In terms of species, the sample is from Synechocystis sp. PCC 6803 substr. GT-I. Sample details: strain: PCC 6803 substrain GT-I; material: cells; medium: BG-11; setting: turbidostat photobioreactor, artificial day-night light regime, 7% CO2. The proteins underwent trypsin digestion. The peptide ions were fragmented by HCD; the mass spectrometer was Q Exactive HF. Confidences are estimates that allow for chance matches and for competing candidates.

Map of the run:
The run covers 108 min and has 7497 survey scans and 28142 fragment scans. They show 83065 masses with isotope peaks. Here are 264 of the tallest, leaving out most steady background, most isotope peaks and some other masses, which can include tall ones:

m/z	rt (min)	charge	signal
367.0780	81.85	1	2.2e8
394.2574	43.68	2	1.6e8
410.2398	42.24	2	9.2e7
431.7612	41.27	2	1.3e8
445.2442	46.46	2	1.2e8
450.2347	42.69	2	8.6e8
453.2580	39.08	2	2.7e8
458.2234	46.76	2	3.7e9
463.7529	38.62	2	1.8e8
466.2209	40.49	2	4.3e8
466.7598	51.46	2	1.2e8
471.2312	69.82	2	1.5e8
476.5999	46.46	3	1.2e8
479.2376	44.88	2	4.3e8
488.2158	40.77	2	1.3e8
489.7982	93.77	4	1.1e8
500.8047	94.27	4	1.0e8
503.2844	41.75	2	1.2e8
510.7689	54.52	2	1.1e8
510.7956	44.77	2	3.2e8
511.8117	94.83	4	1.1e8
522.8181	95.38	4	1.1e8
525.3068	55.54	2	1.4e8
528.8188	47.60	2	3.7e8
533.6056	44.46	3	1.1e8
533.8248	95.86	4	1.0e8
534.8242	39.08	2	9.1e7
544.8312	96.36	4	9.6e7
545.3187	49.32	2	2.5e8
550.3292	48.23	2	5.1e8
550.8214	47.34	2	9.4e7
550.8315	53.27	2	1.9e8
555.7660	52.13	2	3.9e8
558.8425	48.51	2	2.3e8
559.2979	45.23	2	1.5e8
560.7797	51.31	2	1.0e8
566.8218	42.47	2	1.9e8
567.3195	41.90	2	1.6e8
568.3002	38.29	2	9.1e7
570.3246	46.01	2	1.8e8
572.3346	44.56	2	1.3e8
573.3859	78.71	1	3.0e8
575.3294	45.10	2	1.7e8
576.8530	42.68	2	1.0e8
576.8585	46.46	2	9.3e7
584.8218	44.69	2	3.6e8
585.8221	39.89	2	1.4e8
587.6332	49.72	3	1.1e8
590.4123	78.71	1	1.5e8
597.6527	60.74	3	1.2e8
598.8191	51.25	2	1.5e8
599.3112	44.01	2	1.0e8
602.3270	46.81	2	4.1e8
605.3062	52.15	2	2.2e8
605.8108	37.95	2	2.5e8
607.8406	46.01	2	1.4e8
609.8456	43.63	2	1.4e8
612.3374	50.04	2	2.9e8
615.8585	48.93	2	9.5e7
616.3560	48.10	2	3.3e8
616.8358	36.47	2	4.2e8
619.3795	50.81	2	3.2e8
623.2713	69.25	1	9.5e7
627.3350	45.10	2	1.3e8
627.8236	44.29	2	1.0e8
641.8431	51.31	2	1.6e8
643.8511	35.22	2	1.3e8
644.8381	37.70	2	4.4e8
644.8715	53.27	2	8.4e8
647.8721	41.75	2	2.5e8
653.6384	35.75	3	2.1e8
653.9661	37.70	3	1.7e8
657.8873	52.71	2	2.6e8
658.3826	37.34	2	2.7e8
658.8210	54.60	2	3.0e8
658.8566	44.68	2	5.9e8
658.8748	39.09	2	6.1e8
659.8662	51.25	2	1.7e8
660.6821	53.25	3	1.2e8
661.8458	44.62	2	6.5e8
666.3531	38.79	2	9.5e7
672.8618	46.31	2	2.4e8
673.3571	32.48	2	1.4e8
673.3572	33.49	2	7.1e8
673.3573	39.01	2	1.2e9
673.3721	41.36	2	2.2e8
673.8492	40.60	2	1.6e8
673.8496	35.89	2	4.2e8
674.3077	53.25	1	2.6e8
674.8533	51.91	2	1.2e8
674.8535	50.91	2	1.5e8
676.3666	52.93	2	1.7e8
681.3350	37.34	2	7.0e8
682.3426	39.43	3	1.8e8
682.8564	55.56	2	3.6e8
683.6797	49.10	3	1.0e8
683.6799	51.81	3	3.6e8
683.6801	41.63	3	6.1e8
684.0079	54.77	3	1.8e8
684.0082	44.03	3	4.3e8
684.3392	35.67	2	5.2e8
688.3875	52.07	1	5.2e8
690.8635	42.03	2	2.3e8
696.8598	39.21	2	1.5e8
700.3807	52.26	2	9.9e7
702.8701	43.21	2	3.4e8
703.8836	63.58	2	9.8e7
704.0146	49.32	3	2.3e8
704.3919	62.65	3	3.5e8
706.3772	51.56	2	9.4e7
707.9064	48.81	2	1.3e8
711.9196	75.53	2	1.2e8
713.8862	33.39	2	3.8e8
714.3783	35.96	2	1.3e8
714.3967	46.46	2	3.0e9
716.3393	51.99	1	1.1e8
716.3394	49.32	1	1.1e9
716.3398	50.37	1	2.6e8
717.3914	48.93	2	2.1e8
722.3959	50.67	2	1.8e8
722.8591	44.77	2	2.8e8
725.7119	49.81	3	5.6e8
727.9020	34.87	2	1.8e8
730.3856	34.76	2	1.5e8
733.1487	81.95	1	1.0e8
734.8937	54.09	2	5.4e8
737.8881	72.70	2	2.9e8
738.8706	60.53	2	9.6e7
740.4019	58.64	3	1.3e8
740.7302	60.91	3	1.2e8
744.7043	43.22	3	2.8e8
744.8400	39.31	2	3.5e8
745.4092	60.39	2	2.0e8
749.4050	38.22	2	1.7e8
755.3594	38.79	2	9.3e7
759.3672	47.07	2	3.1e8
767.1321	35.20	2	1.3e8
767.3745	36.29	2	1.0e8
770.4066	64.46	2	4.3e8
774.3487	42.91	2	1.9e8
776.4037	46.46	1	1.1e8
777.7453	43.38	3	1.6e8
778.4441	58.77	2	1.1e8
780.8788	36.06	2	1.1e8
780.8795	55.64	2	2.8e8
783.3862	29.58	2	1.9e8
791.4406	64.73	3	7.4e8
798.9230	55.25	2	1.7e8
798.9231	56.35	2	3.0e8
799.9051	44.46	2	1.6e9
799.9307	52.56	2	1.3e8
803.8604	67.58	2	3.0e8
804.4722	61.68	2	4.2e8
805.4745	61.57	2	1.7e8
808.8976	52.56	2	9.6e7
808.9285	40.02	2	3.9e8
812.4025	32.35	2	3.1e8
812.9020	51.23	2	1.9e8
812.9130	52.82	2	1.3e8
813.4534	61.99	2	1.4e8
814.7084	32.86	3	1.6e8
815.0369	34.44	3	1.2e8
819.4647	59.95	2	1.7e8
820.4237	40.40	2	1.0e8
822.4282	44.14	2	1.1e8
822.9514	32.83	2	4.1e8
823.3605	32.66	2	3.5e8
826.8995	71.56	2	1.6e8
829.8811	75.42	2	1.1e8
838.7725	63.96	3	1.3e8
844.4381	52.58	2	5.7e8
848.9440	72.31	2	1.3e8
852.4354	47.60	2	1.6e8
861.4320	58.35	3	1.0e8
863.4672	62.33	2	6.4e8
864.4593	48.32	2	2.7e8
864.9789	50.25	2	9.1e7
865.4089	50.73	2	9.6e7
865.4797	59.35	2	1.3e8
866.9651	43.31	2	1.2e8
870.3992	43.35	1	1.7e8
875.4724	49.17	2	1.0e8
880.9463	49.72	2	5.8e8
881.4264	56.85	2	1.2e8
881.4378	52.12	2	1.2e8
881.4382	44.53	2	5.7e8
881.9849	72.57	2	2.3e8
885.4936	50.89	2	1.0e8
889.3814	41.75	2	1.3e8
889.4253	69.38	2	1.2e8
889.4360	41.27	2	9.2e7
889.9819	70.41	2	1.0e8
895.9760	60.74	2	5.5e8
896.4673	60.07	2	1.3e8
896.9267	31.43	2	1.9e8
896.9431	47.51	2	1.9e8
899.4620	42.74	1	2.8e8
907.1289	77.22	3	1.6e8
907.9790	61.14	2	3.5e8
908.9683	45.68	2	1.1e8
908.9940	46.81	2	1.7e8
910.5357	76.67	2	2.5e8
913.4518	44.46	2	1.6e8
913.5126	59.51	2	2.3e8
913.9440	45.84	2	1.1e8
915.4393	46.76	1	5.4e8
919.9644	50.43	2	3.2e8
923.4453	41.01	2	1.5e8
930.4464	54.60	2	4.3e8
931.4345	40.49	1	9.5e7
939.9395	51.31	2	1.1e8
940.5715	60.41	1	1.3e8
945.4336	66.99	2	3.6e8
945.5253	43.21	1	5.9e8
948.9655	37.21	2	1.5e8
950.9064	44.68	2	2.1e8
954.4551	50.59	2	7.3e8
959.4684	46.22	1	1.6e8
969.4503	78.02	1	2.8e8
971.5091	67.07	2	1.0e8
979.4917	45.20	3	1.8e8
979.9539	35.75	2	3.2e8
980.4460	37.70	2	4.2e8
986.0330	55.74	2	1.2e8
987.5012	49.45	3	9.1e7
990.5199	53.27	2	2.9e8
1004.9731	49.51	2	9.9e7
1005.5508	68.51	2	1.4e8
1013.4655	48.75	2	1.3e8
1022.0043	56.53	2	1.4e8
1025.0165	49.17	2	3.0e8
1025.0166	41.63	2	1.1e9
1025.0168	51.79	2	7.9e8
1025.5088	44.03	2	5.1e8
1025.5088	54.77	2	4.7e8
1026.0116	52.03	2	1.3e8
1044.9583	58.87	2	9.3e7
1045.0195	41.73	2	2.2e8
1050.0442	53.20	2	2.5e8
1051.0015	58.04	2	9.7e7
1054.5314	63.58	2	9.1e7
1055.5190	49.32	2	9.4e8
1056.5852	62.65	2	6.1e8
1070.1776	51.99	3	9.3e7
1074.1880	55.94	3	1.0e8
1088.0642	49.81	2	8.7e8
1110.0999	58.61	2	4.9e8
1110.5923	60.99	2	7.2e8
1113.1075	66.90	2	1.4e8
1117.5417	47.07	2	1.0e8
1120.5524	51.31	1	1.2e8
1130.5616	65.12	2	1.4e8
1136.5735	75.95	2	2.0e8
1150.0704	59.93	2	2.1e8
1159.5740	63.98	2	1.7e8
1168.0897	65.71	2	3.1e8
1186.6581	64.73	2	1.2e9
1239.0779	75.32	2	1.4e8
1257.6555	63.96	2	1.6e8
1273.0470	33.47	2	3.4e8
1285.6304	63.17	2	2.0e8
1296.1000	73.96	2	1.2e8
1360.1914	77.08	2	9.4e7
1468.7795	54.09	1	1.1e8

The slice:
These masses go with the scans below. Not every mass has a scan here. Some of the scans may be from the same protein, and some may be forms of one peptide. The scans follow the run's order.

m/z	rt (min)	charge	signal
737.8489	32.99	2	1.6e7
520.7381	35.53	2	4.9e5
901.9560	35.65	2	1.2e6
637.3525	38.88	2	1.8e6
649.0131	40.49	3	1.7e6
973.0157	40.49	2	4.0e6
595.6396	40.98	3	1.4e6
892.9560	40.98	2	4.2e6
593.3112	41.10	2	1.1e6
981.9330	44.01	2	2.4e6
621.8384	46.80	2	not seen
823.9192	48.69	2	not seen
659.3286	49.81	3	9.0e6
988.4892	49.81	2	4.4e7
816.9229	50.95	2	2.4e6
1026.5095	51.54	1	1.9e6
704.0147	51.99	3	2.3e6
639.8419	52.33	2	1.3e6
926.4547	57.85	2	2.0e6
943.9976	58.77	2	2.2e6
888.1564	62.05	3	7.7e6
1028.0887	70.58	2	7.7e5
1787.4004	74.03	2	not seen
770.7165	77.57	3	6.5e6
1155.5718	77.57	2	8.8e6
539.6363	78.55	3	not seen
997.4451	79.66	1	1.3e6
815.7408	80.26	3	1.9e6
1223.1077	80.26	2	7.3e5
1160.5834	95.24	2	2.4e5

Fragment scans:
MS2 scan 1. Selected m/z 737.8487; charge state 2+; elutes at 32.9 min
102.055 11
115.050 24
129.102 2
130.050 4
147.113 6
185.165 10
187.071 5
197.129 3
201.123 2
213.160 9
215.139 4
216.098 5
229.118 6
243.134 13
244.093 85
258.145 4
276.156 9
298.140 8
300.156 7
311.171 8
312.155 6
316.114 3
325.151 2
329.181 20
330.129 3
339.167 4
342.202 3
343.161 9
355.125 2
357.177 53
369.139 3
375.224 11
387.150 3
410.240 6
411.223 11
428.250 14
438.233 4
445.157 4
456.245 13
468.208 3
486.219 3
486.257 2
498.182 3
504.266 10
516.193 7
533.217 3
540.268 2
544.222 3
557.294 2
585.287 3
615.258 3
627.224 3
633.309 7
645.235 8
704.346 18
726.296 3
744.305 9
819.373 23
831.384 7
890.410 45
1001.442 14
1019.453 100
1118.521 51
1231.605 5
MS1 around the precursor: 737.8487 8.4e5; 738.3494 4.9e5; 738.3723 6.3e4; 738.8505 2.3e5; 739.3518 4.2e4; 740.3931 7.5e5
Candidates:
#1 GGELVEADAEEVEK | 0.99
Source protein: Transcription regulator LexA (lexA, P73722)
Interpreted peaks:
147.113,y1
276.156,y2
375.224,y3
504.266,y4
633.309,y5
704.346,y6
819.373,y7
890.410,y8
1019.453,y9
1118.521,y10
1231.605,y11
115.050,b2
244.093,b3
357.177,b4
456.245,b5
585.287,b6
129.102,y1-H2O
258.145,y2-H2O
486.257,y4-H2O
1001.442,y9-H2O
339.167,b4-H2O
438.233,b5-H2O
216.098,a3
329.181,a4
428.250,a5
557.294,a6
185.165,int(LV-CO)
187.071,int(GE)
201.123,int(VE-CO)
213.160,int(LV)
215.139,int(EL-CO)
229.118,int(VE)
243.134,int(EL)
300.156,int(GEL)
316.114,int(EAD)
330.129,int(AEE)
342.202,int(ELV)
387.150,int(EADA)
445.157,int(DAEE)
102.055,immonium E

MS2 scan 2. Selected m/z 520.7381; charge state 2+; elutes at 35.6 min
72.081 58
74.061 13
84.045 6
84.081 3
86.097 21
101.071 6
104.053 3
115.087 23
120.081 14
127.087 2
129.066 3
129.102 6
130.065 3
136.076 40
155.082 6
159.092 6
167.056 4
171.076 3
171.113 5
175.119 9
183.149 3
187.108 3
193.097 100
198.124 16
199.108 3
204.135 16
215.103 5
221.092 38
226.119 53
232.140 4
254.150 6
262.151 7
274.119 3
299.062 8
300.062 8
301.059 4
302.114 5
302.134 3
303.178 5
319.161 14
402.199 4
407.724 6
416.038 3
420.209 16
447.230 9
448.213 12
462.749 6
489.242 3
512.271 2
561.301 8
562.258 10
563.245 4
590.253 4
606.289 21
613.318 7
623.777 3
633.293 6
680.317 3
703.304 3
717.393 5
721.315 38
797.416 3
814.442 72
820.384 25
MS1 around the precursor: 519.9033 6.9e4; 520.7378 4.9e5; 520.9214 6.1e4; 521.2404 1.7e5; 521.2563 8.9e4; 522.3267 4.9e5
Candidates:
#1 GYVDWTDGK | 0.99
Source protein: Transcription regulator LexA (lexA, P73722)
Interpreted peaks:
204.135,y2
319.161,y3
420.209,y4
606.289,y5
721.315,y6
820.384,y7
221.092,b2
129.102,y1-H2O
187.108,y2-NH3
302.134,y3-NH3
402.199,y4-H2O
703.304,y6-H2O
193.097,a2
215.103,int(VD)
274.119,int(DW-CO)
302.114,int(DW)
72.081,immonium V
74.061,immonium T
84.081,immonium K-NH3
136.076,immonium Y
159.092,immonium W

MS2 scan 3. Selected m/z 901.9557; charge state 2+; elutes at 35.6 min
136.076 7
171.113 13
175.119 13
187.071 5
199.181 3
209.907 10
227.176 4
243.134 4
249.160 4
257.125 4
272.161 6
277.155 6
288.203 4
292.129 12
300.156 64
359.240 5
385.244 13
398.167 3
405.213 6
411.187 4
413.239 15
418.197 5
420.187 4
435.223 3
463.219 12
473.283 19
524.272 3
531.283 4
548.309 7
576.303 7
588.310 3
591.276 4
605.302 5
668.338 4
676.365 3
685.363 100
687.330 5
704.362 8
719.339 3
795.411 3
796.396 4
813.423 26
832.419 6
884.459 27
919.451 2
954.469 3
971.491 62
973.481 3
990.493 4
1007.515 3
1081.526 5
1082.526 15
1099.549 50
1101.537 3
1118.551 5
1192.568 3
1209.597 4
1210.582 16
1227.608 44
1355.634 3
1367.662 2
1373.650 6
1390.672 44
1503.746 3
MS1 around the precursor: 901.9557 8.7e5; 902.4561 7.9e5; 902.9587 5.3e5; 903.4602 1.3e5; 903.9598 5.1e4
Candidates:
#1 LGEIYQQSAQPDNAIR | 0.99
Source protein: Slr1196 protein (slr1196, P73344)
Interpreted peaks:
175.119,y1
288.203,y2
359.240,y3
473.283,y4
588.310,y5
685.363,y6
813.423,y7
884.459,y8
971.491,y9
1099.549,y10
1227.608,y11
1390.672,y12
1503.746,y13
171.113,b2
300.156,b3
413.239,b4
576.303,b5
704.362,b6
832.419,b7
919.451,b8
990.493,b9
1118.551,b10
668.338,y6-NH3
795.411,y7-H2O
796.396,y7-NH3
954.469,y9-NH3
1082.526,y10-NH3
1209.597,y11-H2O
1210.582,y11-NH3
605.302,y11-H2O++
1373.650,y12-NH3
687.330,b6-NH3
272.161,a3
385.244,a4
548.309,a5
676.365,a6
187.071,int(GE)
243.134,int(EI)
249.160,int(IY-CO)
257.125,int(QQ)
277.155,int(IY)
292.129,int(YQ)
398.167,int(PDNA)
405.213,int(IYQ)
420.187,int(YQQ)
463.219,int(GEIY)
136.076,immonium Y

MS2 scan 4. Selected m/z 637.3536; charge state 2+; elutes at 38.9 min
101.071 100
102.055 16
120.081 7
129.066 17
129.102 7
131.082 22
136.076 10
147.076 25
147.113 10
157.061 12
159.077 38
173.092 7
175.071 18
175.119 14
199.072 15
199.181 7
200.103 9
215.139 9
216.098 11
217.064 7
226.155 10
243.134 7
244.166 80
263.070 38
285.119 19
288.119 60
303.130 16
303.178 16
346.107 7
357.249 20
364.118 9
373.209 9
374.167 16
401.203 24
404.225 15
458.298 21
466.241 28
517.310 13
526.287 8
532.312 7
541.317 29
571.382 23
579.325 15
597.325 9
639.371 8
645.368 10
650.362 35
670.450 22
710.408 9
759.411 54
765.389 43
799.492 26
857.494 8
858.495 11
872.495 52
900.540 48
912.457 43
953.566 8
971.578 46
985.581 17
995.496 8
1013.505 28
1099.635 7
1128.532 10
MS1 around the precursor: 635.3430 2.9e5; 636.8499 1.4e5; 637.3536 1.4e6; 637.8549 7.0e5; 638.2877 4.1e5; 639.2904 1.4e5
Candidates:
#1 SSQATEVLTLPK | 0.99
Source protein: Sll1938 protein (sll1938, P73083)
Interpreted peaks:
147.113,y1
244.166,y2
357.249,y3
458.298,y4
571.382,y5
670.450,y6
799.492,y7
900.540,y8
971.578,y9
1099.635,y10
175.071,b2
303.130,b3
374.167,b4
129.102,y1-H2O
226.155,y2-H2O
953.566,y9-H2O
541.317,y10-H2O++
157.061,b2-H2O
285.119,b3-H2O
147.076,a2
401.203,int(ATEV)
101.071,immonium Q
102.055,immonium E
Further peaks fit a co-eluting peptide: M[Oxidation]DTFDAIYQR, charge 2, m/z 638.29; its peaks: y1 175.119, b2 263.070, y2 303.178, b3 364.118, y3 466.241, y4 579.325, y5 650.362, y6 765.389, y7 912.457, y8 1013.505, y9 1128.532

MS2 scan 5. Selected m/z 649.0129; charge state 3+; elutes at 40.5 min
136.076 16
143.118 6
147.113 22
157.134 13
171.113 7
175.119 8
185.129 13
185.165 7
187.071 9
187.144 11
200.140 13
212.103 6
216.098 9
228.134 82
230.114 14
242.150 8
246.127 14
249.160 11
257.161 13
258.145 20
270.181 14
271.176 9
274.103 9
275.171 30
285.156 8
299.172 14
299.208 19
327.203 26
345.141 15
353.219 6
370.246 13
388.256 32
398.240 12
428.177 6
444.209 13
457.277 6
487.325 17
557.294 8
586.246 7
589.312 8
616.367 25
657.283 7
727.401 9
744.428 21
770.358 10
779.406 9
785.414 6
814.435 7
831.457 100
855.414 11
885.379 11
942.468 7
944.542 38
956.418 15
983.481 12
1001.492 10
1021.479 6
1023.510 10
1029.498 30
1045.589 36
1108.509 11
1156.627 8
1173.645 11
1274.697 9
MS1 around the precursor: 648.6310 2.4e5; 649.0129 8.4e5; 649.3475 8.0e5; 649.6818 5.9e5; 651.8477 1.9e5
Candidates:
#1 GGIVASGETQTLSQEVIQK | 0.99
Source protein: High-affinity branched-chain amino acid transport ATP-binding protein (braG or livF, Q55753)
Interpreted peaks:
147.113,y1
275.171,y2
388.256,y3
487.325,y4
616.367,y5
744.428,y6
831.457,y7
944.542,y8
1045.589,y9
1173.645,y10
1274.697,y11
228.134,b3
327.203,b4
398.240,b5
1001.492,b11
257.161,y2-H2O
258.145,y2-NH3
370.246,y3-H2O
727.401,y6-NH3
814.435,y7-NH3
1156.627,y10-NH3
983.481,b11-H2O
200.140,a3
299.208,a4
143.118,int(GI-CO)
171.113,int(GI)
187.071,int(GE)
212.103,int(TQ-H2O)
216.098,int(SQ)
230.114,int(TQ)
242.150,int(IQ)
270.181,int(GIV)
274.103,int(SGE)
345.141,int(SQE)
444.209,int(SQEV)

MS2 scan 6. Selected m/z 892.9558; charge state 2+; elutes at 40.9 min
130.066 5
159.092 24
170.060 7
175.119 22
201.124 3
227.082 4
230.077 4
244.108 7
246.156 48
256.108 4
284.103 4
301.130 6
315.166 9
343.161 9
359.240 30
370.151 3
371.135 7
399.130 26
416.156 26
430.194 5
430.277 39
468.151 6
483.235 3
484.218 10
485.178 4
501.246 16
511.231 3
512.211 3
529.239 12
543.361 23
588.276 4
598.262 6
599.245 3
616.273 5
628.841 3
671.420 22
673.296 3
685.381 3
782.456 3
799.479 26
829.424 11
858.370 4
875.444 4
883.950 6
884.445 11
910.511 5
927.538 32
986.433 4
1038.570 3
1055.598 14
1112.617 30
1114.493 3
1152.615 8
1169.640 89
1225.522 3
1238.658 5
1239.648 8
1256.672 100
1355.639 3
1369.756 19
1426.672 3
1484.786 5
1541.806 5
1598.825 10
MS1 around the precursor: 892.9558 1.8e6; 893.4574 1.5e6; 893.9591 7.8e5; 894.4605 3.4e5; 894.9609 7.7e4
Candidates:
#1 WGGDLSGGQQQQLAIAR | 0.99
Source protein: High-affinity branched-chain amino acid transport ATP-binding protein (braG or livF, Q55753)
Interpreted peaks:
175.119,y1
246.156,y2
359.240,y3
430.277,y4
543.361,y5
671.420,y6
799.479,y7
927.538,y8
1055.598,y9
1112.617,y10
1169.640,y11
1256.672,y12
628.841,y12++
1369.756,y13
685.381,y13++
1484.786,y14
1541.806,y15
1598.825,y16
244.108,b2
301.130,b3
416.156,b4
529.239,b5
616.273,b6
673.296,b7
858.370,b9
986.433,b10
1114.493,b11
1355.639,b13
1426.672,b14
782.456,y7-NH3
910.511,y8-NH3
1038.570,y9-NH3
1152.615,y11-NH3
1238.658,y12-H2O
1239.648,y12-NH3
511.231,b5-H2O
598.262,b6-H2O
1225.522,b12-NH3
501.246,a5
588.276,a6
883.950,precursor-H2O++
884.445,precursor-NH3++
201.124,int(LS)
230.077,int(GGD)
315.166,int(LSGG)
343.161,int(GGDL)
159.092,immonium W

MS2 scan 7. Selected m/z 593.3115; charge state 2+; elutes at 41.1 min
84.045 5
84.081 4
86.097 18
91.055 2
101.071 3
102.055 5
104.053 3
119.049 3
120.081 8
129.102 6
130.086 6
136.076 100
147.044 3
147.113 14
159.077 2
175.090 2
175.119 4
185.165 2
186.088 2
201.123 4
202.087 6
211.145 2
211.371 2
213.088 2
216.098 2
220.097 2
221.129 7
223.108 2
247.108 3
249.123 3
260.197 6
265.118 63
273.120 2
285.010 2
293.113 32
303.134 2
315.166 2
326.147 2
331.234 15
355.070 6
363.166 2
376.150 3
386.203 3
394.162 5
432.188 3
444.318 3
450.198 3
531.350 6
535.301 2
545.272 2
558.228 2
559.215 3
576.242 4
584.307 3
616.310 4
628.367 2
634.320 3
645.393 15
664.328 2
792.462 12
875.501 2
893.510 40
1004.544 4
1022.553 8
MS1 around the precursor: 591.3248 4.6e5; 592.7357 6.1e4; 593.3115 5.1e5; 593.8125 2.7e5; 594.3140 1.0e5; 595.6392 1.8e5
Candidates:
#1 YETFNSIALK | 0.99
Source protein: Slr1962 protein (slr1962, P74100)
Interpreted peaks:
147.113,y1
260.197,y2
331.234,y3
444.318,y4
531.350,y5
645.393,y6
792.462,y7
893.510,y8
1022.553,y9
293.113,b2
394.162,b3
129.102,y1-H2O
130.086,y1-NH3
628.367,y6-NH3
875.501,y8-H2O
1004.544,y9-H2O
376.150,b3-H2O
265.118,a2
584.307,precursor-H2O++
201.123,int(SI)
221.129,int(TF-CO)
249.123,int(TF)
315.166,int(NSI)
363.166,int(TFN)
386.203,int(NSIA)
450.198,int(TFNS)
84.045,immonium E-H2O
84.081,immonium K-NH3
86.097,immonium L/I
102.055,immonium E
120.081,immonium F
136.076,immonium Y

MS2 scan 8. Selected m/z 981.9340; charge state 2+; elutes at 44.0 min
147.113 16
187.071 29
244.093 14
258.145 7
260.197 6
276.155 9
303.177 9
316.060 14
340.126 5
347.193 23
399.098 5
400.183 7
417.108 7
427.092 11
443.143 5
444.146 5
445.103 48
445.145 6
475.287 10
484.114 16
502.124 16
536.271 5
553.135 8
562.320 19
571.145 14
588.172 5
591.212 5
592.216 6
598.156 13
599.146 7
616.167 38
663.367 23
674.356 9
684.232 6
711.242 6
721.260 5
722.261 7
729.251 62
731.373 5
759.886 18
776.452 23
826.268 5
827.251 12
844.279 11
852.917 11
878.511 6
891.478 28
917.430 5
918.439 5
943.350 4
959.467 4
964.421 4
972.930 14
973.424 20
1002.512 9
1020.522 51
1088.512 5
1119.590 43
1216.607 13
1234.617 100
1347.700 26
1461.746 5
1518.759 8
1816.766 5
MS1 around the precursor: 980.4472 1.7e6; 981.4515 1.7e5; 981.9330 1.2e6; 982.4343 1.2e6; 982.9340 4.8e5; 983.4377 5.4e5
Candidates:
#1 C[Pyro-carbamidomethyl]DGEGNIDVEDLTSKAEK | 0.75
Source protein: Glycine dehydrogenase (decarboxylating) (gcvP, P74416), if the peptide is right
Interpreted peaks:
147.113,y1
276.155,y2
347.193,y3
475.287,y4
562.320,y5
663.367,y6
776.452,y7
891.478,y8
1020.522,y9
1119.590,y10
1234.617,y11
1347.700,y12
674.356,y12++
1461.746,y13
731.373,y13++
1518.759,y14
759.886,y14++
852.917,y16++
316.060,b3
445.103,b4
502.124,b5
616.167,b6
729.251,b7
844.279,b8
943.350,b9
1816.766,b17
258.145,y2-H2O
1002.512,y9-H2O
1216.607,y11-H2O
427.092,b4-H2O
484.114,b5-H2O
598.156,b6-H2O
599.146,b6-NH3
711.242,b7-H2O
826.268,b8-H2O
827.251,b8-NH3
417.108,a4
588.172,a6
972.930,precursor-H2O++
973.424,precursor-NH3++
187.071,int(GE)
244.093,int(GEG)
400.183,int(GNID)

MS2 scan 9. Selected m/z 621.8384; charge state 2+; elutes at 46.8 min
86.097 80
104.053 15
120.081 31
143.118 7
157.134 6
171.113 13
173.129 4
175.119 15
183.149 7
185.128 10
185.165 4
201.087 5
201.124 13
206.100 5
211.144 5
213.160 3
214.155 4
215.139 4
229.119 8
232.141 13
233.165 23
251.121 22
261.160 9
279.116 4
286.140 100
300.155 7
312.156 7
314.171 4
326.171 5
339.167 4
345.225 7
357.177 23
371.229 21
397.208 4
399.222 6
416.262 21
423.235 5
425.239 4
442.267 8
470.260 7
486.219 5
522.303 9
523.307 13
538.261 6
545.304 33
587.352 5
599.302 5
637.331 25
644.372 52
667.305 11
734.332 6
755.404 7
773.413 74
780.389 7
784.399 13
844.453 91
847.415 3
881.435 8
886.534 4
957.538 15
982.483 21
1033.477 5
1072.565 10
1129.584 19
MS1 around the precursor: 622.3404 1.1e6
Candidates:
#1 LGDLAEVEALGR | 0.99
Source protein: Slr1196 protein (slr1196, P73344)
Interpreted peaks:
175.119,y1
232.141,y2
345.225,y3
416.262,y4
545.304,y5
644.372,y6
773.413,y7
844.453,y8
957.538,y9
1072.565,y10
1129.584,y11
171.113,b2
286.140,b3
399.222,b4
470.260,b5
599.302,b6
755.404,y7-H2O
143.118,a2
371.229,a4
442.267,a5
157.134,int(LA-CO)
185.128,int(LA)
201.087,int(AE)
201.124,int(DL-CO)
229.119,int(DL)
300.155,int(DLA)
314.171,int(LAE)
357.177,int(GDLA)
86.097,immonium L/I

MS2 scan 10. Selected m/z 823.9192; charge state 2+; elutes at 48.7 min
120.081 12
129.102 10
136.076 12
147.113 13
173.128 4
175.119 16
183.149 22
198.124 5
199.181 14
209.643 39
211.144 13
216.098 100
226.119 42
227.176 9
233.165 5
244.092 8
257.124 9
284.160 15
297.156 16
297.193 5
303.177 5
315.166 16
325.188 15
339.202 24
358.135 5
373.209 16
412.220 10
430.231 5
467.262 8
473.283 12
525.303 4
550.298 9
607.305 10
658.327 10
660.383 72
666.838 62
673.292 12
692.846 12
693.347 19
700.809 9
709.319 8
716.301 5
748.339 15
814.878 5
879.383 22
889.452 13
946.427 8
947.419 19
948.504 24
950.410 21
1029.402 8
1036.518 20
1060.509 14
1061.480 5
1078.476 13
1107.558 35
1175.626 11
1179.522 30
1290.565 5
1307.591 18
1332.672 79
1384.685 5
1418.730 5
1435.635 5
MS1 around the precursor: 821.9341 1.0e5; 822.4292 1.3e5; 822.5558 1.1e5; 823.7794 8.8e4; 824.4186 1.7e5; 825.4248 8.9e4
Candidates:
#1 SQVPQAFNDPFLQR | 0.99
Source protein: Putative serine protease HtrA (htrA, P73354)
Interpreted peaks:
175.119,y1
303.177,y2
660.383,y5
889.452,y7
1036.518,y8
1107.558,y9
1332.672,y11
666.838,y11++
216.098,b2
315.166,b3
412.220,b4
658.327,y11-NH3++
297.156,b3-H2O
198.124,int(PQ-CO)
226.119,int(PQ)
325.188,int(QVP)
673.292,int(PQAFND)
120.081,immonium F

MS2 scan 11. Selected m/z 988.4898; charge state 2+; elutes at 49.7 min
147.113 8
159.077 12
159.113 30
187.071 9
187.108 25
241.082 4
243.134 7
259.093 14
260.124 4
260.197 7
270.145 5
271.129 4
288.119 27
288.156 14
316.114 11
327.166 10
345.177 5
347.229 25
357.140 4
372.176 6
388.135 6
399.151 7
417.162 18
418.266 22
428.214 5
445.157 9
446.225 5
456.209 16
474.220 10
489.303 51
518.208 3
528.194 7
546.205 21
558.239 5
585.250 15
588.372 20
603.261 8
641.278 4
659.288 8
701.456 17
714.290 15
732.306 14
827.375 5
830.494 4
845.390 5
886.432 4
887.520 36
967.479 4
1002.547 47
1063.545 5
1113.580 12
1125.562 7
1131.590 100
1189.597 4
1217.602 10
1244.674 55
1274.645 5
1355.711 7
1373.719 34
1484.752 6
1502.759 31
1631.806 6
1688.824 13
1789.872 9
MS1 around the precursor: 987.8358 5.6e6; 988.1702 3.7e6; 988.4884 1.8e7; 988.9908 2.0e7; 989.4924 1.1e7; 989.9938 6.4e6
Candidates:
#1 SVTGEEEIEDGELVAASIK | 0.99
Source protein: Transcription regulator LexA (lexA, P73722)
Interpreted peaks:
147.113,y1
260.197,y2
347.229,y3
418.266,y4
489.303,y5
588.372,y6
701.456,y7
830.494,y8
887.520,y9
1002.547,y10
1131.590,y11
1244.674,y12
1373.719,y13
1502.759,y14
1631.806,y15
1688.824,y16
1789.872,y17
187.108,b2
288.156,b3
345.177,b4
474.220,b5
603.261,b6
732.306,b7
845.390,b8
1113.580,y11-H2O
1355.711,y13-H2O
1484.752,y14-H2O
886.432,y17-H2O++
270.145,b3-H2O
327.166,b4-H2O
456.209,b5-H2O
585.250,b6-H2O
714.290,b7-H2O
827.375,b8-H2O
159.113,a2
446.225,a5
159.077,int(TG)
187.071,int(GE)
241.082,int(EE-H2O)
243.134,int(EI)
259.093,int(EE)
288.119,int(TGE)
316.114,int(GEE)
372.176,int(EEI)
388.135,int(EEE)
417.162,int(TGEE)
445.157,int(GEEE)

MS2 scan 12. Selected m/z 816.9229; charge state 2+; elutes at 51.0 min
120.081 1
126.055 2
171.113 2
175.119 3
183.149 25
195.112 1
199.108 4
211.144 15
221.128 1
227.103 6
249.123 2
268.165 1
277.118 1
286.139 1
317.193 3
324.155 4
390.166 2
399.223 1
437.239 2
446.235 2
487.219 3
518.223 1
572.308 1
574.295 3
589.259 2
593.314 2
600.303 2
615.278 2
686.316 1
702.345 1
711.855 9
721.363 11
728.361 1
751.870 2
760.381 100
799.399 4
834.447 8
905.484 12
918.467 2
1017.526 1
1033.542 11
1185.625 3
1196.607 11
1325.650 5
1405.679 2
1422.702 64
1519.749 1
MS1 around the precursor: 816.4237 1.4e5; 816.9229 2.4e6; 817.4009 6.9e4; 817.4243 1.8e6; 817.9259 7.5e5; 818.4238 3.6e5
Candidates:
#1 LPPEYQAIFQEAAR | 0.99
Source protein: Slr1962 protein (slr1962, P74100)
Interpreted peaks:
175.119,y1
317.193,y3
446.235,y4
574.295,y5
721.363,y6
834.447,y7
905.484,y8
1033.542,y9
1196.607,y10
1325.650,y11
1422.702,y12
711.855,y12++
1519.749,y13
760.381,y13++
211.144,b2
437.239,b4
600.303,b5
728.361,b6
799.399,b7
1405.679,y12-NH3
751.870,y13-NH3++
183.149,a2
572.308,a5
195.112,int(PP)
199.108,int(PE-CO)
227.103,int(PE)
324.155,int(PPE)
390.166,int(PEY)
487.219,int(PPEY)
518.223,int(PEYQ)
589.259,int(PEYQA)
615.278,int(PPEYQ)
686.316,int(PPEYQA)
702.345,int(PEYQAI)
120.081,immonium F

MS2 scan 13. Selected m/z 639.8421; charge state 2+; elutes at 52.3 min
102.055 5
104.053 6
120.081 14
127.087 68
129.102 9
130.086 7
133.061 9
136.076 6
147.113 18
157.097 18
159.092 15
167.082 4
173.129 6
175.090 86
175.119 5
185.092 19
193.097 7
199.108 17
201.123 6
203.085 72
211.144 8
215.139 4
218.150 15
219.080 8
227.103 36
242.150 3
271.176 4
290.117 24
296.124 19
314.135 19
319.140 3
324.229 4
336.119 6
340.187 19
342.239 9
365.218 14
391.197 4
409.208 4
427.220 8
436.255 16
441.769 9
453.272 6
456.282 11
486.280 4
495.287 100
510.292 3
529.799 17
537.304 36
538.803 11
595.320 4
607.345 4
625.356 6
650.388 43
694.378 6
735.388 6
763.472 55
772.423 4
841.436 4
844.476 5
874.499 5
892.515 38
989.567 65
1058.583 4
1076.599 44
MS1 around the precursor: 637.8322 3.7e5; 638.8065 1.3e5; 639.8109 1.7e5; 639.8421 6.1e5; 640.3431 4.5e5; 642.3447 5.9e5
Candidates:
#1 AMSPELLTAFAK | 0.99
Source protein: Slr1196 protein (slr1196, P73344)
Interpreted peaks:
147.113,y1
218.150,y2
365.218,y3
436.255,y4
537.304,y5
650.388,y6
763.472,y7
892.515,y8
989.567,y9
495.287,y9++
1076.599,y10
538.803,y10++
203.085,b2
290.117,b3
129.102,y1-H2O
130.086,y1-NH3
201.123,y2-NH3
874.499,y8-H2O
486.280,y9-H2O++
1058.583,y10-H2O
529.799,y10-H2O++
595.320,y11-H2O++
175.090,a2
157.097,int(SP-CO)
167.082,int(SP-H2O)
185.092,int(SP)
199.108,int(PE-CO)
215.139,int(LT)
219.080,int(MS)
227.103,int(PE)
296.124,int(SPE-H2O)
314.135,int(SPE)
340.187,int(PEL)
391.197,int(TAFA)
427.220,int(SPEL)
453.272,int(PELL)
625.356,int(PELLTA)
102.055,immonium E
104.053,immonium M
120.081,immonium F

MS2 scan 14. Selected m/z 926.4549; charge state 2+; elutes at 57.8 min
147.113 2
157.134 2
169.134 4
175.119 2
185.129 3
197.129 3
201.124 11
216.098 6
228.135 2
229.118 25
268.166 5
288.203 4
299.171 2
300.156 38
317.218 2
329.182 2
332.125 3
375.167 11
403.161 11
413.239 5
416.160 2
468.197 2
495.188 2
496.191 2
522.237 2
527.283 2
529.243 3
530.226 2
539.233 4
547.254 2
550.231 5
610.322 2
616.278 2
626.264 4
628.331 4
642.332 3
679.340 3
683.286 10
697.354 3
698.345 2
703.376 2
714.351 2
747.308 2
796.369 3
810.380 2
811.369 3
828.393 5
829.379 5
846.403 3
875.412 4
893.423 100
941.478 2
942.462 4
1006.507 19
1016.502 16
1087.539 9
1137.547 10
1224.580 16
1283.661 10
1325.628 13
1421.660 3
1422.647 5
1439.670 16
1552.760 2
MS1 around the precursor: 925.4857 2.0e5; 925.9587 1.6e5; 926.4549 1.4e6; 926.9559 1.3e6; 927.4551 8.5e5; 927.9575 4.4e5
Candidates:
#1 DLALNTSMIPLGSC[Carbamidomethyl]TMK | 0.99
Source protein: Glycine dehydrogenase (decarboxylating) (gcvP, P74416)
Interpreted peaks:
147.113,y1
539.233,y4
626.264,y5
683.286,y6
796.369,y7
893.423,y8
1006.507,y9
1137.547,y10
1224.580,y11
1325.628,y12
1439.670,y13
1552.760,y14
229.118,b2
300.156,b3
413.239,b4
527.283,b5
628.331,b6
846.403,b8
875.412,y8-H2O
1421.660,y13-H2O
1422.647,y13-NH3
610.322,b6-H2O
697.354,b7-H2O
828.393,b8-H2O
829.379,b8-NH3
941.478,b9-H2O
942.462,b9-NH3
201.124,a2
157.134,int(LA-CO)
185.129,int(LA)
216.098,int(NT)
228.135,int(LN)
268.166,int(PLG)
299.171,int(ALN)
329.182,int(LNT)
616.278,int(PLGSC[Carbamidomethyl]T)

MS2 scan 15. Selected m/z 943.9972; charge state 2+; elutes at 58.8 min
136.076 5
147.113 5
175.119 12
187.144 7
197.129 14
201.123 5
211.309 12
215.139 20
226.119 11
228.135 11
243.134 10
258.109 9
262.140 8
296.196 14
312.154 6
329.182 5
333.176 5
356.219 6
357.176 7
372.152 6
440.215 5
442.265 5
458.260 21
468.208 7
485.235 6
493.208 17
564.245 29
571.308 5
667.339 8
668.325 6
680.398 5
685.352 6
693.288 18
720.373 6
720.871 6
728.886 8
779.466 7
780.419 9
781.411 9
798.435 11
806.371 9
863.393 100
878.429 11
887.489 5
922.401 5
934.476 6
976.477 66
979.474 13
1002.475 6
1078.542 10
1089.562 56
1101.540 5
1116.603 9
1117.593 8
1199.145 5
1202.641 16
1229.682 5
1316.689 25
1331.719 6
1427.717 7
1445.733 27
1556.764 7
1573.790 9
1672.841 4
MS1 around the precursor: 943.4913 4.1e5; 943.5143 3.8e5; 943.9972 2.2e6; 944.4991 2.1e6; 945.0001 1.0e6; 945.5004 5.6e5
Candidates:
#1 LTVQENLLLGLEAC[Carbamidomethyl]ADK | 0.99
Source protein: High-affinity branched-chain amino acid transport ATP-binding protein (braG or livF, Q55753)
Interpreted peaks:
147.113,y1
262.140,y2
333.176,y3
493.208,y4
564.245,y5
693.288,y6
806.371,y7
863.393,y8
976.477,y9
1089.562,y10
1202.641,y11
1316.689,y12
1445.733,y13
1573.790,y14
215.139,b2
442.265,b4
571.308,b5
685.352,b6
798.435,b7
1427.717,y13-H2O
1556.764,y14-NH3
197.129,b2-H2O
296.196,b3-H2O
667.339,b6-H2O
668.325,b6-NH3
780.419,b7-H2O
781.411,b7-NH3
187.144,a2
201.123,int(TV)
228.135,int(VQ)
243.134,int(LE)
258.109,int(QE)
329.182,int(TVQ)
357.176,int(VQE)
372.152,int(QEN)
485.235,int(QENL)

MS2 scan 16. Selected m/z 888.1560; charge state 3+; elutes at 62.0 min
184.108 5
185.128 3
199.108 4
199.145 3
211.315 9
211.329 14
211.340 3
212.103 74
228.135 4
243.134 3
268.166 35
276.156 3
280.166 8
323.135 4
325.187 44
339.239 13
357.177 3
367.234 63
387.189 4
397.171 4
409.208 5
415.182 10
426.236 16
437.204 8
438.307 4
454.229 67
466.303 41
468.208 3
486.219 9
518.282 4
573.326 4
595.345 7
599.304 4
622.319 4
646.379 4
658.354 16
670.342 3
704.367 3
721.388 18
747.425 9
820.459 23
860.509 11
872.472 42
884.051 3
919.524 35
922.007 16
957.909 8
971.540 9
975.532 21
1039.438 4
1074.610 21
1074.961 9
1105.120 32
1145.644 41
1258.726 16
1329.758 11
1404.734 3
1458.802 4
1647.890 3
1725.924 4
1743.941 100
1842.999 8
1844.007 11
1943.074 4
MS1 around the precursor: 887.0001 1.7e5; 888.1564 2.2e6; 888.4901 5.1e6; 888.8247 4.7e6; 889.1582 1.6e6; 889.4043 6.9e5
Candidates:
#1 PNLEPAVVVPTSEAIAVDLTKLEEK | 0.99
Source protein: Glycine dehydrogenase (decarboxylating) (gcvP, P74416)
Interpreted peaks:
276.156,y2
518.282,y4
646.379,y5
747.425,y6
860.509,y7
975.532,y8
1074.610,y9
1145.644,y10
573.326,y10++
1258.726,y11
1329.758,y12
1458.802,y13
1743.941,y16
872.472,y16++
1842.999,y17
922.007,y17++
971.540,y18++
1105.120,y21++
212.103,b2
325.187,b3
454.229,b4
622.319,b6
721.388,b7
820.459,b8
919.524,b9
1404.734,b14
387.189,y3-H2O
1725.924,y16-H2O
437.204,b4-NH3
704.367,b7-NH3
184.108,a2
426.236,a4
185.128,int(AI)
199.108,int(PT)
199.145,int(VV)
228.135,int(NL)
243.134,int(LE)
268.166,int(PAV)
357.177,int(NLE)
367.234,int(PAVV)
415.182,int(PTSE)
466.303,int(PAVVV)
486.219,int(PTSEA)
599.304,int(PTSEAI)
1844.007,y17 isotope

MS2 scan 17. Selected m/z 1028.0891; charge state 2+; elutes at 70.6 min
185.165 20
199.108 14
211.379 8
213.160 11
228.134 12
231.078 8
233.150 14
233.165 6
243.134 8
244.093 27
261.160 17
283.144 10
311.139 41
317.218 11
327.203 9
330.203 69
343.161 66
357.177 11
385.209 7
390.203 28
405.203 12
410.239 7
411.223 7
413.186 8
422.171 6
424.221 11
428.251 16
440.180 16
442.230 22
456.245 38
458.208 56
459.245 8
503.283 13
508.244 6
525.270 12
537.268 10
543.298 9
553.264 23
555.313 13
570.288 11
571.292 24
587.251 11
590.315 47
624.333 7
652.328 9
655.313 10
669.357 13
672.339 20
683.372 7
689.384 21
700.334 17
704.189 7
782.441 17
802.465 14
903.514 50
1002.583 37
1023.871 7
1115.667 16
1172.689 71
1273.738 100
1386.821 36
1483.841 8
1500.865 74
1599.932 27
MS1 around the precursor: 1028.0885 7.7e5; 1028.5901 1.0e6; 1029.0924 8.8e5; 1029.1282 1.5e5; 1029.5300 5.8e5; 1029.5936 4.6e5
Candidates:
#1 VIDGAVNLTGLVTLVSGEGLK | 0.99
Source protein: NAD(P)H-quinone oxidoreductase chain 5 (ndhF, Q55429)
Interpreted peaks:
317.218,y3
503.283,y5
590.315,y6
689.384,y7
802.465,y8
903.514,y9
1002.583,y10
1115.667,y11
1172.689,y12
1273.738,y13
1386.821,y14
1500.865,y15
1599.932,y16
213.160,b2
385.209,b4
456.245,b5
555.313,b6
669.357,b7
782.441,b8
428.251,y4-H2O
1483.841,y15-NH3
652.328,b7-NH3
185.165,a2
228.134,int(NL)
244.093,int(DGA)
327.203,int(VNL)
343.161,int(DGAV)
357.177,int(IDGA)

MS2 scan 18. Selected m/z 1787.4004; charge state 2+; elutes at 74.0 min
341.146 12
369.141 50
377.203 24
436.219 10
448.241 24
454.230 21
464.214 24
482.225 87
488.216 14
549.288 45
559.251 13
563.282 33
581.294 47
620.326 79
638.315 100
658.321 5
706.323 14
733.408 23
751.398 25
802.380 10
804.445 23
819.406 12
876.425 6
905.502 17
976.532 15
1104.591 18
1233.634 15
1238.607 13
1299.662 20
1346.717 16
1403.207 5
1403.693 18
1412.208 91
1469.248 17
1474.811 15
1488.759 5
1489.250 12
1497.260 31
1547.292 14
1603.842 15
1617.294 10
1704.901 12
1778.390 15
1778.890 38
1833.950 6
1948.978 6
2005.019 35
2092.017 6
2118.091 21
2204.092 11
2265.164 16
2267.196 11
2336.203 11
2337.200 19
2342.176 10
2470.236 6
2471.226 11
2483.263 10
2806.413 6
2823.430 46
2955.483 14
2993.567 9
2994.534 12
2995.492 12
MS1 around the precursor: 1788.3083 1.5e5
Candidates:
#1 [Gln->pyro-Glu]-QGAELVGLPENFAFLGNETEKLEQATAIATATEK | 0.99
Source protein: Deaminated glutathione amidase (sll0601, P55175)
Interpreted peaks:
377.203,y3
448.241,y4
549.288,y5
620.326,y6
733.408,y7
804.445,y8
905.502,y9
976.532,y10
1104.591,y11
1233.634,y12
1346.717,y13
1474.811,y14
1603.842,y15
1704.901,y16
1833.950,y17
2005.019,y19
2118.091,y20
2265.164,y21
2336.203,y22
2483.263,y23
2823.430,y26
1412.208,y26++
1497.260,y28++
369.141,b4
482.225,b5
581.294,b6
638.315,b7
751.398,b8
1238.607,b12
2470.236,b23
1403.207,y26-H2O++
1403.693,y26-NH3++
1488.759,y28-NH3++
464.214,b5-H2O
563.282,b6-H2O
341.146,a4
454.230,a5
1778.390,precursor-H2O++
1778.890,precursor-NH3++
488.216,int(PENF)
559.251,int(PENFA)
706.323,int(PENFAF)
1489.250,y28-NH3++ isotope
2337.200,y22 isotope
2471.226,b23 isotope

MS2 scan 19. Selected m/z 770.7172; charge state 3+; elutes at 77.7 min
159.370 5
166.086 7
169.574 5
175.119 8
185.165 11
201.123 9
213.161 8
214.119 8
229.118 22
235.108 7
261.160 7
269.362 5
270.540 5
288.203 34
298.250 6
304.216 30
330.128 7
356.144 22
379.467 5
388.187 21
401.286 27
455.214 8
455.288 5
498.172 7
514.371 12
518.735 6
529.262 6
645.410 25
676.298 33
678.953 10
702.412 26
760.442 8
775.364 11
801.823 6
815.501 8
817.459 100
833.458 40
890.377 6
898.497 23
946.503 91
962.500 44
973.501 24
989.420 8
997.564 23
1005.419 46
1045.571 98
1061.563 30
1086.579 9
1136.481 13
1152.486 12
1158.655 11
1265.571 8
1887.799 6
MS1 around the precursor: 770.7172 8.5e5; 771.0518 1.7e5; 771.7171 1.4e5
Candidates:
#1 VM[Oxidation]SNDLVDDFIVEGDMLILR | 0.99
Source protein: Transcription regulator LexA (lexA, P73722)
Interpreted peaks:
175.119,y1
288.203,y2
401.286,y3
514.371,y4
645.410,y5
760.442,y6
817.459,y7
946.503,y8
1045.571,y9
1158.655,y10
676.298,b6
775.364,b7
1005.419,b9
1152.486,b10
1265.571,b11
185.165,int(LV-CO)
201.123,int(DL-CO)
213.161,int(LV)
229.118,int(DL)
261.160,int(FI)
330.128,int(VDD)

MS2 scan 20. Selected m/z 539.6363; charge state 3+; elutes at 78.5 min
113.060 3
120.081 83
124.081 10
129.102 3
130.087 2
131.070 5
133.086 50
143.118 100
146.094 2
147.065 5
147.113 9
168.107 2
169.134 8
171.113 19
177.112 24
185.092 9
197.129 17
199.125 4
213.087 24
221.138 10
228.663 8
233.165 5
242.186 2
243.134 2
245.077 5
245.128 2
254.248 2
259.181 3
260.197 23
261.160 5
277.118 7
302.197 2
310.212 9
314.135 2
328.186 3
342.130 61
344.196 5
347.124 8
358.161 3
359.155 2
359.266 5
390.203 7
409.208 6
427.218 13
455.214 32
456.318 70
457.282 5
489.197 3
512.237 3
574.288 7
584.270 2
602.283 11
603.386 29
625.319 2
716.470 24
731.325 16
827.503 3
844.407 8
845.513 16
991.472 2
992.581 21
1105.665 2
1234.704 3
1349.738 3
Candidates:
#1 GIPDEIFELFPVLK | 0.99
Source protein: High-affinity branched-chain amino acid transport ATP-binding protein (braG or livF, Q55753)
Interpreted peaks:
147.113,y1
260.197,y2
359.266,y3
456.318,y4
228.663,y4++
603.386,y5
302.197,y5++
716.470,y6
845.513,y7
992.581,y8
1105.665,y9
1234.704,y10
1349.738,y11
171.113,b2
512.237,b5
625.319,b6
129.102,y1-H2O
130.087,y1-NH3
242.186,y2-H2O
827.503,y7-H2O
143.118,a2
169.134,int(PV-CO)
185.092,int(PD-CO)
197.129,int(PV)
213.087,int(PD)
233.165,int(IF-CO)
243.134,int(EI)
245.077,int(DE)
245.128,int(FP)
261.160,int(IF)
277.118,int(FE)
310.212,int(PVL)
342.130,int(PDE)
344.196,int(FPV)
358.161,int(DEI)
390.203,int(EIF)
455.214,int(IPDE)
457.282,int(LFPV)
602.283,int(PDEIF)
731.325,int(PDEIFE)
120.081,immonium F

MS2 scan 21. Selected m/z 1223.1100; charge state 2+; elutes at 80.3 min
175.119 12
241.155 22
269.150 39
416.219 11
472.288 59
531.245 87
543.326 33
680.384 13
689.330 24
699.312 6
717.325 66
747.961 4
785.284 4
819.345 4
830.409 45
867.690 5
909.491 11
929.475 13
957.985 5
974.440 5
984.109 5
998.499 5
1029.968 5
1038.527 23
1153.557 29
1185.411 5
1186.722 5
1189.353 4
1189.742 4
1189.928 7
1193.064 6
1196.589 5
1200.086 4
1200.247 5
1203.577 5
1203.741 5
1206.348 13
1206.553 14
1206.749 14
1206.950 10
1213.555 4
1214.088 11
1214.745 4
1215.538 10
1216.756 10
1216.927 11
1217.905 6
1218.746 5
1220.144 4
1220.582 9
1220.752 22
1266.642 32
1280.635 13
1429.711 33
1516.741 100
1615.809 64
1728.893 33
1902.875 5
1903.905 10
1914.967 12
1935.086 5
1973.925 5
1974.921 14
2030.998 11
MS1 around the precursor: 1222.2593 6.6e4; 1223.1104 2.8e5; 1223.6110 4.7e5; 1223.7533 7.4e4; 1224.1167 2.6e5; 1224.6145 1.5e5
Candidates:
#1 [Delta:H(2)C(2)]-ELFDWLVSYIDETQHAPSIR | 0.90
Source protein: Transcription regulator LexA (lexA, P73722)
Interpreted peaks:
175.119,y1
472.288,y4
543.326,y5
680.384,y6
909.491,y8
1038.527,y9
1153.557,y10
1266.642,y11
1429.711,y12
1516.741,y13
1615.809,y14
1728.893,y15
1914.967,y16
957.985,y16++
269.150,b2
416.219,b3
531.245,b4
717.325,b5
830.409,b6
929.475,b7
1973.925,b16
699.312,b5-H2O
998.499,b8-H2O
241.155,a2
689.330,a5

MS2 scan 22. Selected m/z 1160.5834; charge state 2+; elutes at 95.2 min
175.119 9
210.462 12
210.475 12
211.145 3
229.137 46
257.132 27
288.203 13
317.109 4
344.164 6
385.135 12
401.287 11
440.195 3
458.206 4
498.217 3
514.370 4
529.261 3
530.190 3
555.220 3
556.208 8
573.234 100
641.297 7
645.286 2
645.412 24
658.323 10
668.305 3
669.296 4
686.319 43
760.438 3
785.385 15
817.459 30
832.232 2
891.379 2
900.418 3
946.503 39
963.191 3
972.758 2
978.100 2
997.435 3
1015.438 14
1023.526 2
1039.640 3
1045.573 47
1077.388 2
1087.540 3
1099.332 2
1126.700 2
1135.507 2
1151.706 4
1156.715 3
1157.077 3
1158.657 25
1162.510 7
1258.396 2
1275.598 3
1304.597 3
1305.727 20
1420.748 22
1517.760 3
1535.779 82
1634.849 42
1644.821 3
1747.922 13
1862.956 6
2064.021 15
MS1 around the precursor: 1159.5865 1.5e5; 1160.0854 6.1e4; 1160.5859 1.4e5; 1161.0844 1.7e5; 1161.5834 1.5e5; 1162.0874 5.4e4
Relative to scan 19, this peptide measures about 10.02 Da heavier. Shared peaks include that scan's y3, y4, y5, y6, y7, y8, y9 and y10. Shifted by that mass: scan 19's b6 to 686.319, b7 to 785.385, b9 to 1015.438, b10 to 1162.510, b11 to 1275.598.
Candidates:
#1 [Delta:H(2)C(2)]-VMSNDLVDDFIVEGDMLILR | 0.75
Source protein: Transcription regulator LexA (lexA, P73722), if the peptide is right
Interpreted peaks:
175.119,y1
288.203,y2
401.287,y3
514.370,y4
645.412,y5
760.438,y6
817.459,y7
946.503,y8
1045.573,y9
1158.657,y10
1305.727,y11
1420.748,y12
1535.779,y13
1634.849,y14
1747.922,y15
1862.956,y16
2064.021,y18
257.132,b2
344.164,b3
458.206,b4
573.234,b5
686.319,b6
785.385,b7
900.418,b8
1015.438,b9
1162.510,b10
1275.598,b11
1517.760,y13-H2O
440.195,b4-H2O
555.220,b5-H2O
556.208,b5-NH3
668.305,b6-H2O
669.296,b6-NH3
997.435,b9-H2O
229.137,a2
658.323,a6
317.109,int(SND)

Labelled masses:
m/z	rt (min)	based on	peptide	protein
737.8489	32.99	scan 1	GGELVEADAEEVEK	lexA
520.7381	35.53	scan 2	GYVDWTDGK	lexA
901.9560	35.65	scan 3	LGEIYQQSAQPDNAIR	Slr1196 protein (P73344)
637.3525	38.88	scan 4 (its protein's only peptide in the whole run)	SSQATEVLTLPK	Sll1938 protein (P73083) (rests on one peptide)
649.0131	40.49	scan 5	GGIVASGETQTLSQEVIQK	braG or livF
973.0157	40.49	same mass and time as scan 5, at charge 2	GGIVASGETQTLSQEVIQK	braG or livF
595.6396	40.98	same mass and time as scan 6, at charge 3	WGGDLSGGQQQQLAIAR	braG or livF
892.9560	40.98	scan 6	WGGDLSGGQQQQLAIAR	braG or livF
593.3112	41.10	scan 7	YETFNSIALK	Slr1962 protein (P74100)
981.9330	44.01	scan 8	C[Pyro-carbamidomethyl]DGEGNIDVEDLTSKAEK (uncertain)	gcvP, if the peptide is right
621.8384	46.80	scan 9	LGDLAEVEALGR	Slr1196 protein (P73344)
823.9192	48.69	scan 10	SQVPQAFNDPFLQR	htrA
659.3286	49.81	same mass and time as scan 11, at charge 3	SVTGEEEIEDGELVAASIK	lexA
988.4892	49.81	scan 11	SVTGEEEIEDGELVAASIK	lexA
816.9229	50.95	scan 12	LPPEYQAIFQEAAR	Slr1962 protein (P74100)
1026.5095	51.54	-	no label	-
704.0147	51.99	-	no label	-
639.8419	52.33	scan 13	AMSPELLTAFAK	Slr1196 protein (P73344)
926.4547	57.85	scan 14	DLALNTSMIPLGSC[Carbamidomethyl]TMK	gcvP
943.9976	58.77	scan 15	LTVQENLLLGLEAC[Carbamidomethyl]ADK	braG or livF
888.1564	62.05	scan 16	PNLEPAVVVPTSEAIAVDLTKLEEK	gcvP
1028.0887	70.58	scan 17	VIDGAVNLTGLVTLVSGEGLK	ndhF
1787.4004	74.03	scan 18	[Gln->pyro-Glu]-QGAELVGLPENFAFLGNETEKLEQATAIATATEK	sll0601
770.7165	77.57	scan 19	VM[Oxidation]SNDLVDDFIVEGDMLILR	lexA
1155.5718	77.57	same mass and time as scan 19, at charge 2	VM[Oxidation]SNDLVDDFIVEGDMLILR	lexA
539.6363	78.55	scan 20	GIPDEIFELFPVLK	braG or livF
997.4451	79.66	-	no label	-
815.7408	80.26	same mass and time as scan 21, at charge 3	[Delta:H(2)C(2)]-ELFDWLVSYIDETQHAPSIR	lexA
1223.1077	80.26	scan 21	[Delta:H(2)C(2)]-ELFDWLVSYIDETQHAPSIR	lexA
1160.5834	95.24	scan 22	[Delta:H(2)C(2)]-VMSNDLVDDFIVEGDMLILR (uncertain)	lexA, if the peptide is right

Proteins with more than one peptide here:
- Scans 1, 2, 11, 19 and 21: 5 peptides of Transcription regulator LexA (lexA, P73722). These scans cover residues 10-29, 54-62, 84-97 and 114-152 of its 203 residues. Scan 22 may belong here too.
- Scans 3, 9 and 13: 3 peptides of Slr1196 protein (slr1196, P73344). These scans cover residues 127-138, 171-182 and 260-275 of its 429 residues.
- Scans 5, 6, 15 and 20: 4 peptides of High-affinity branched-chain amino acid transport ATP-binding protein (braG or livF, Q55753). These scans cover residues 107-123, 129-142, 148-164 and 227-245 of its 249 residues.
- Scans 7 and 12: 2 peptides of Slr1962 protein (slr1962, P74100). These scans cover residues 267-280 and 290-299 of its 370 residues.
- Scans 14 and 16: 2 peptides of Glycine dehydrogenase (decarboxylating) (gcvP, P74416). These scans cover residues 2-26 and 517-533 of its 983 residues. Scan 8 may belong here too.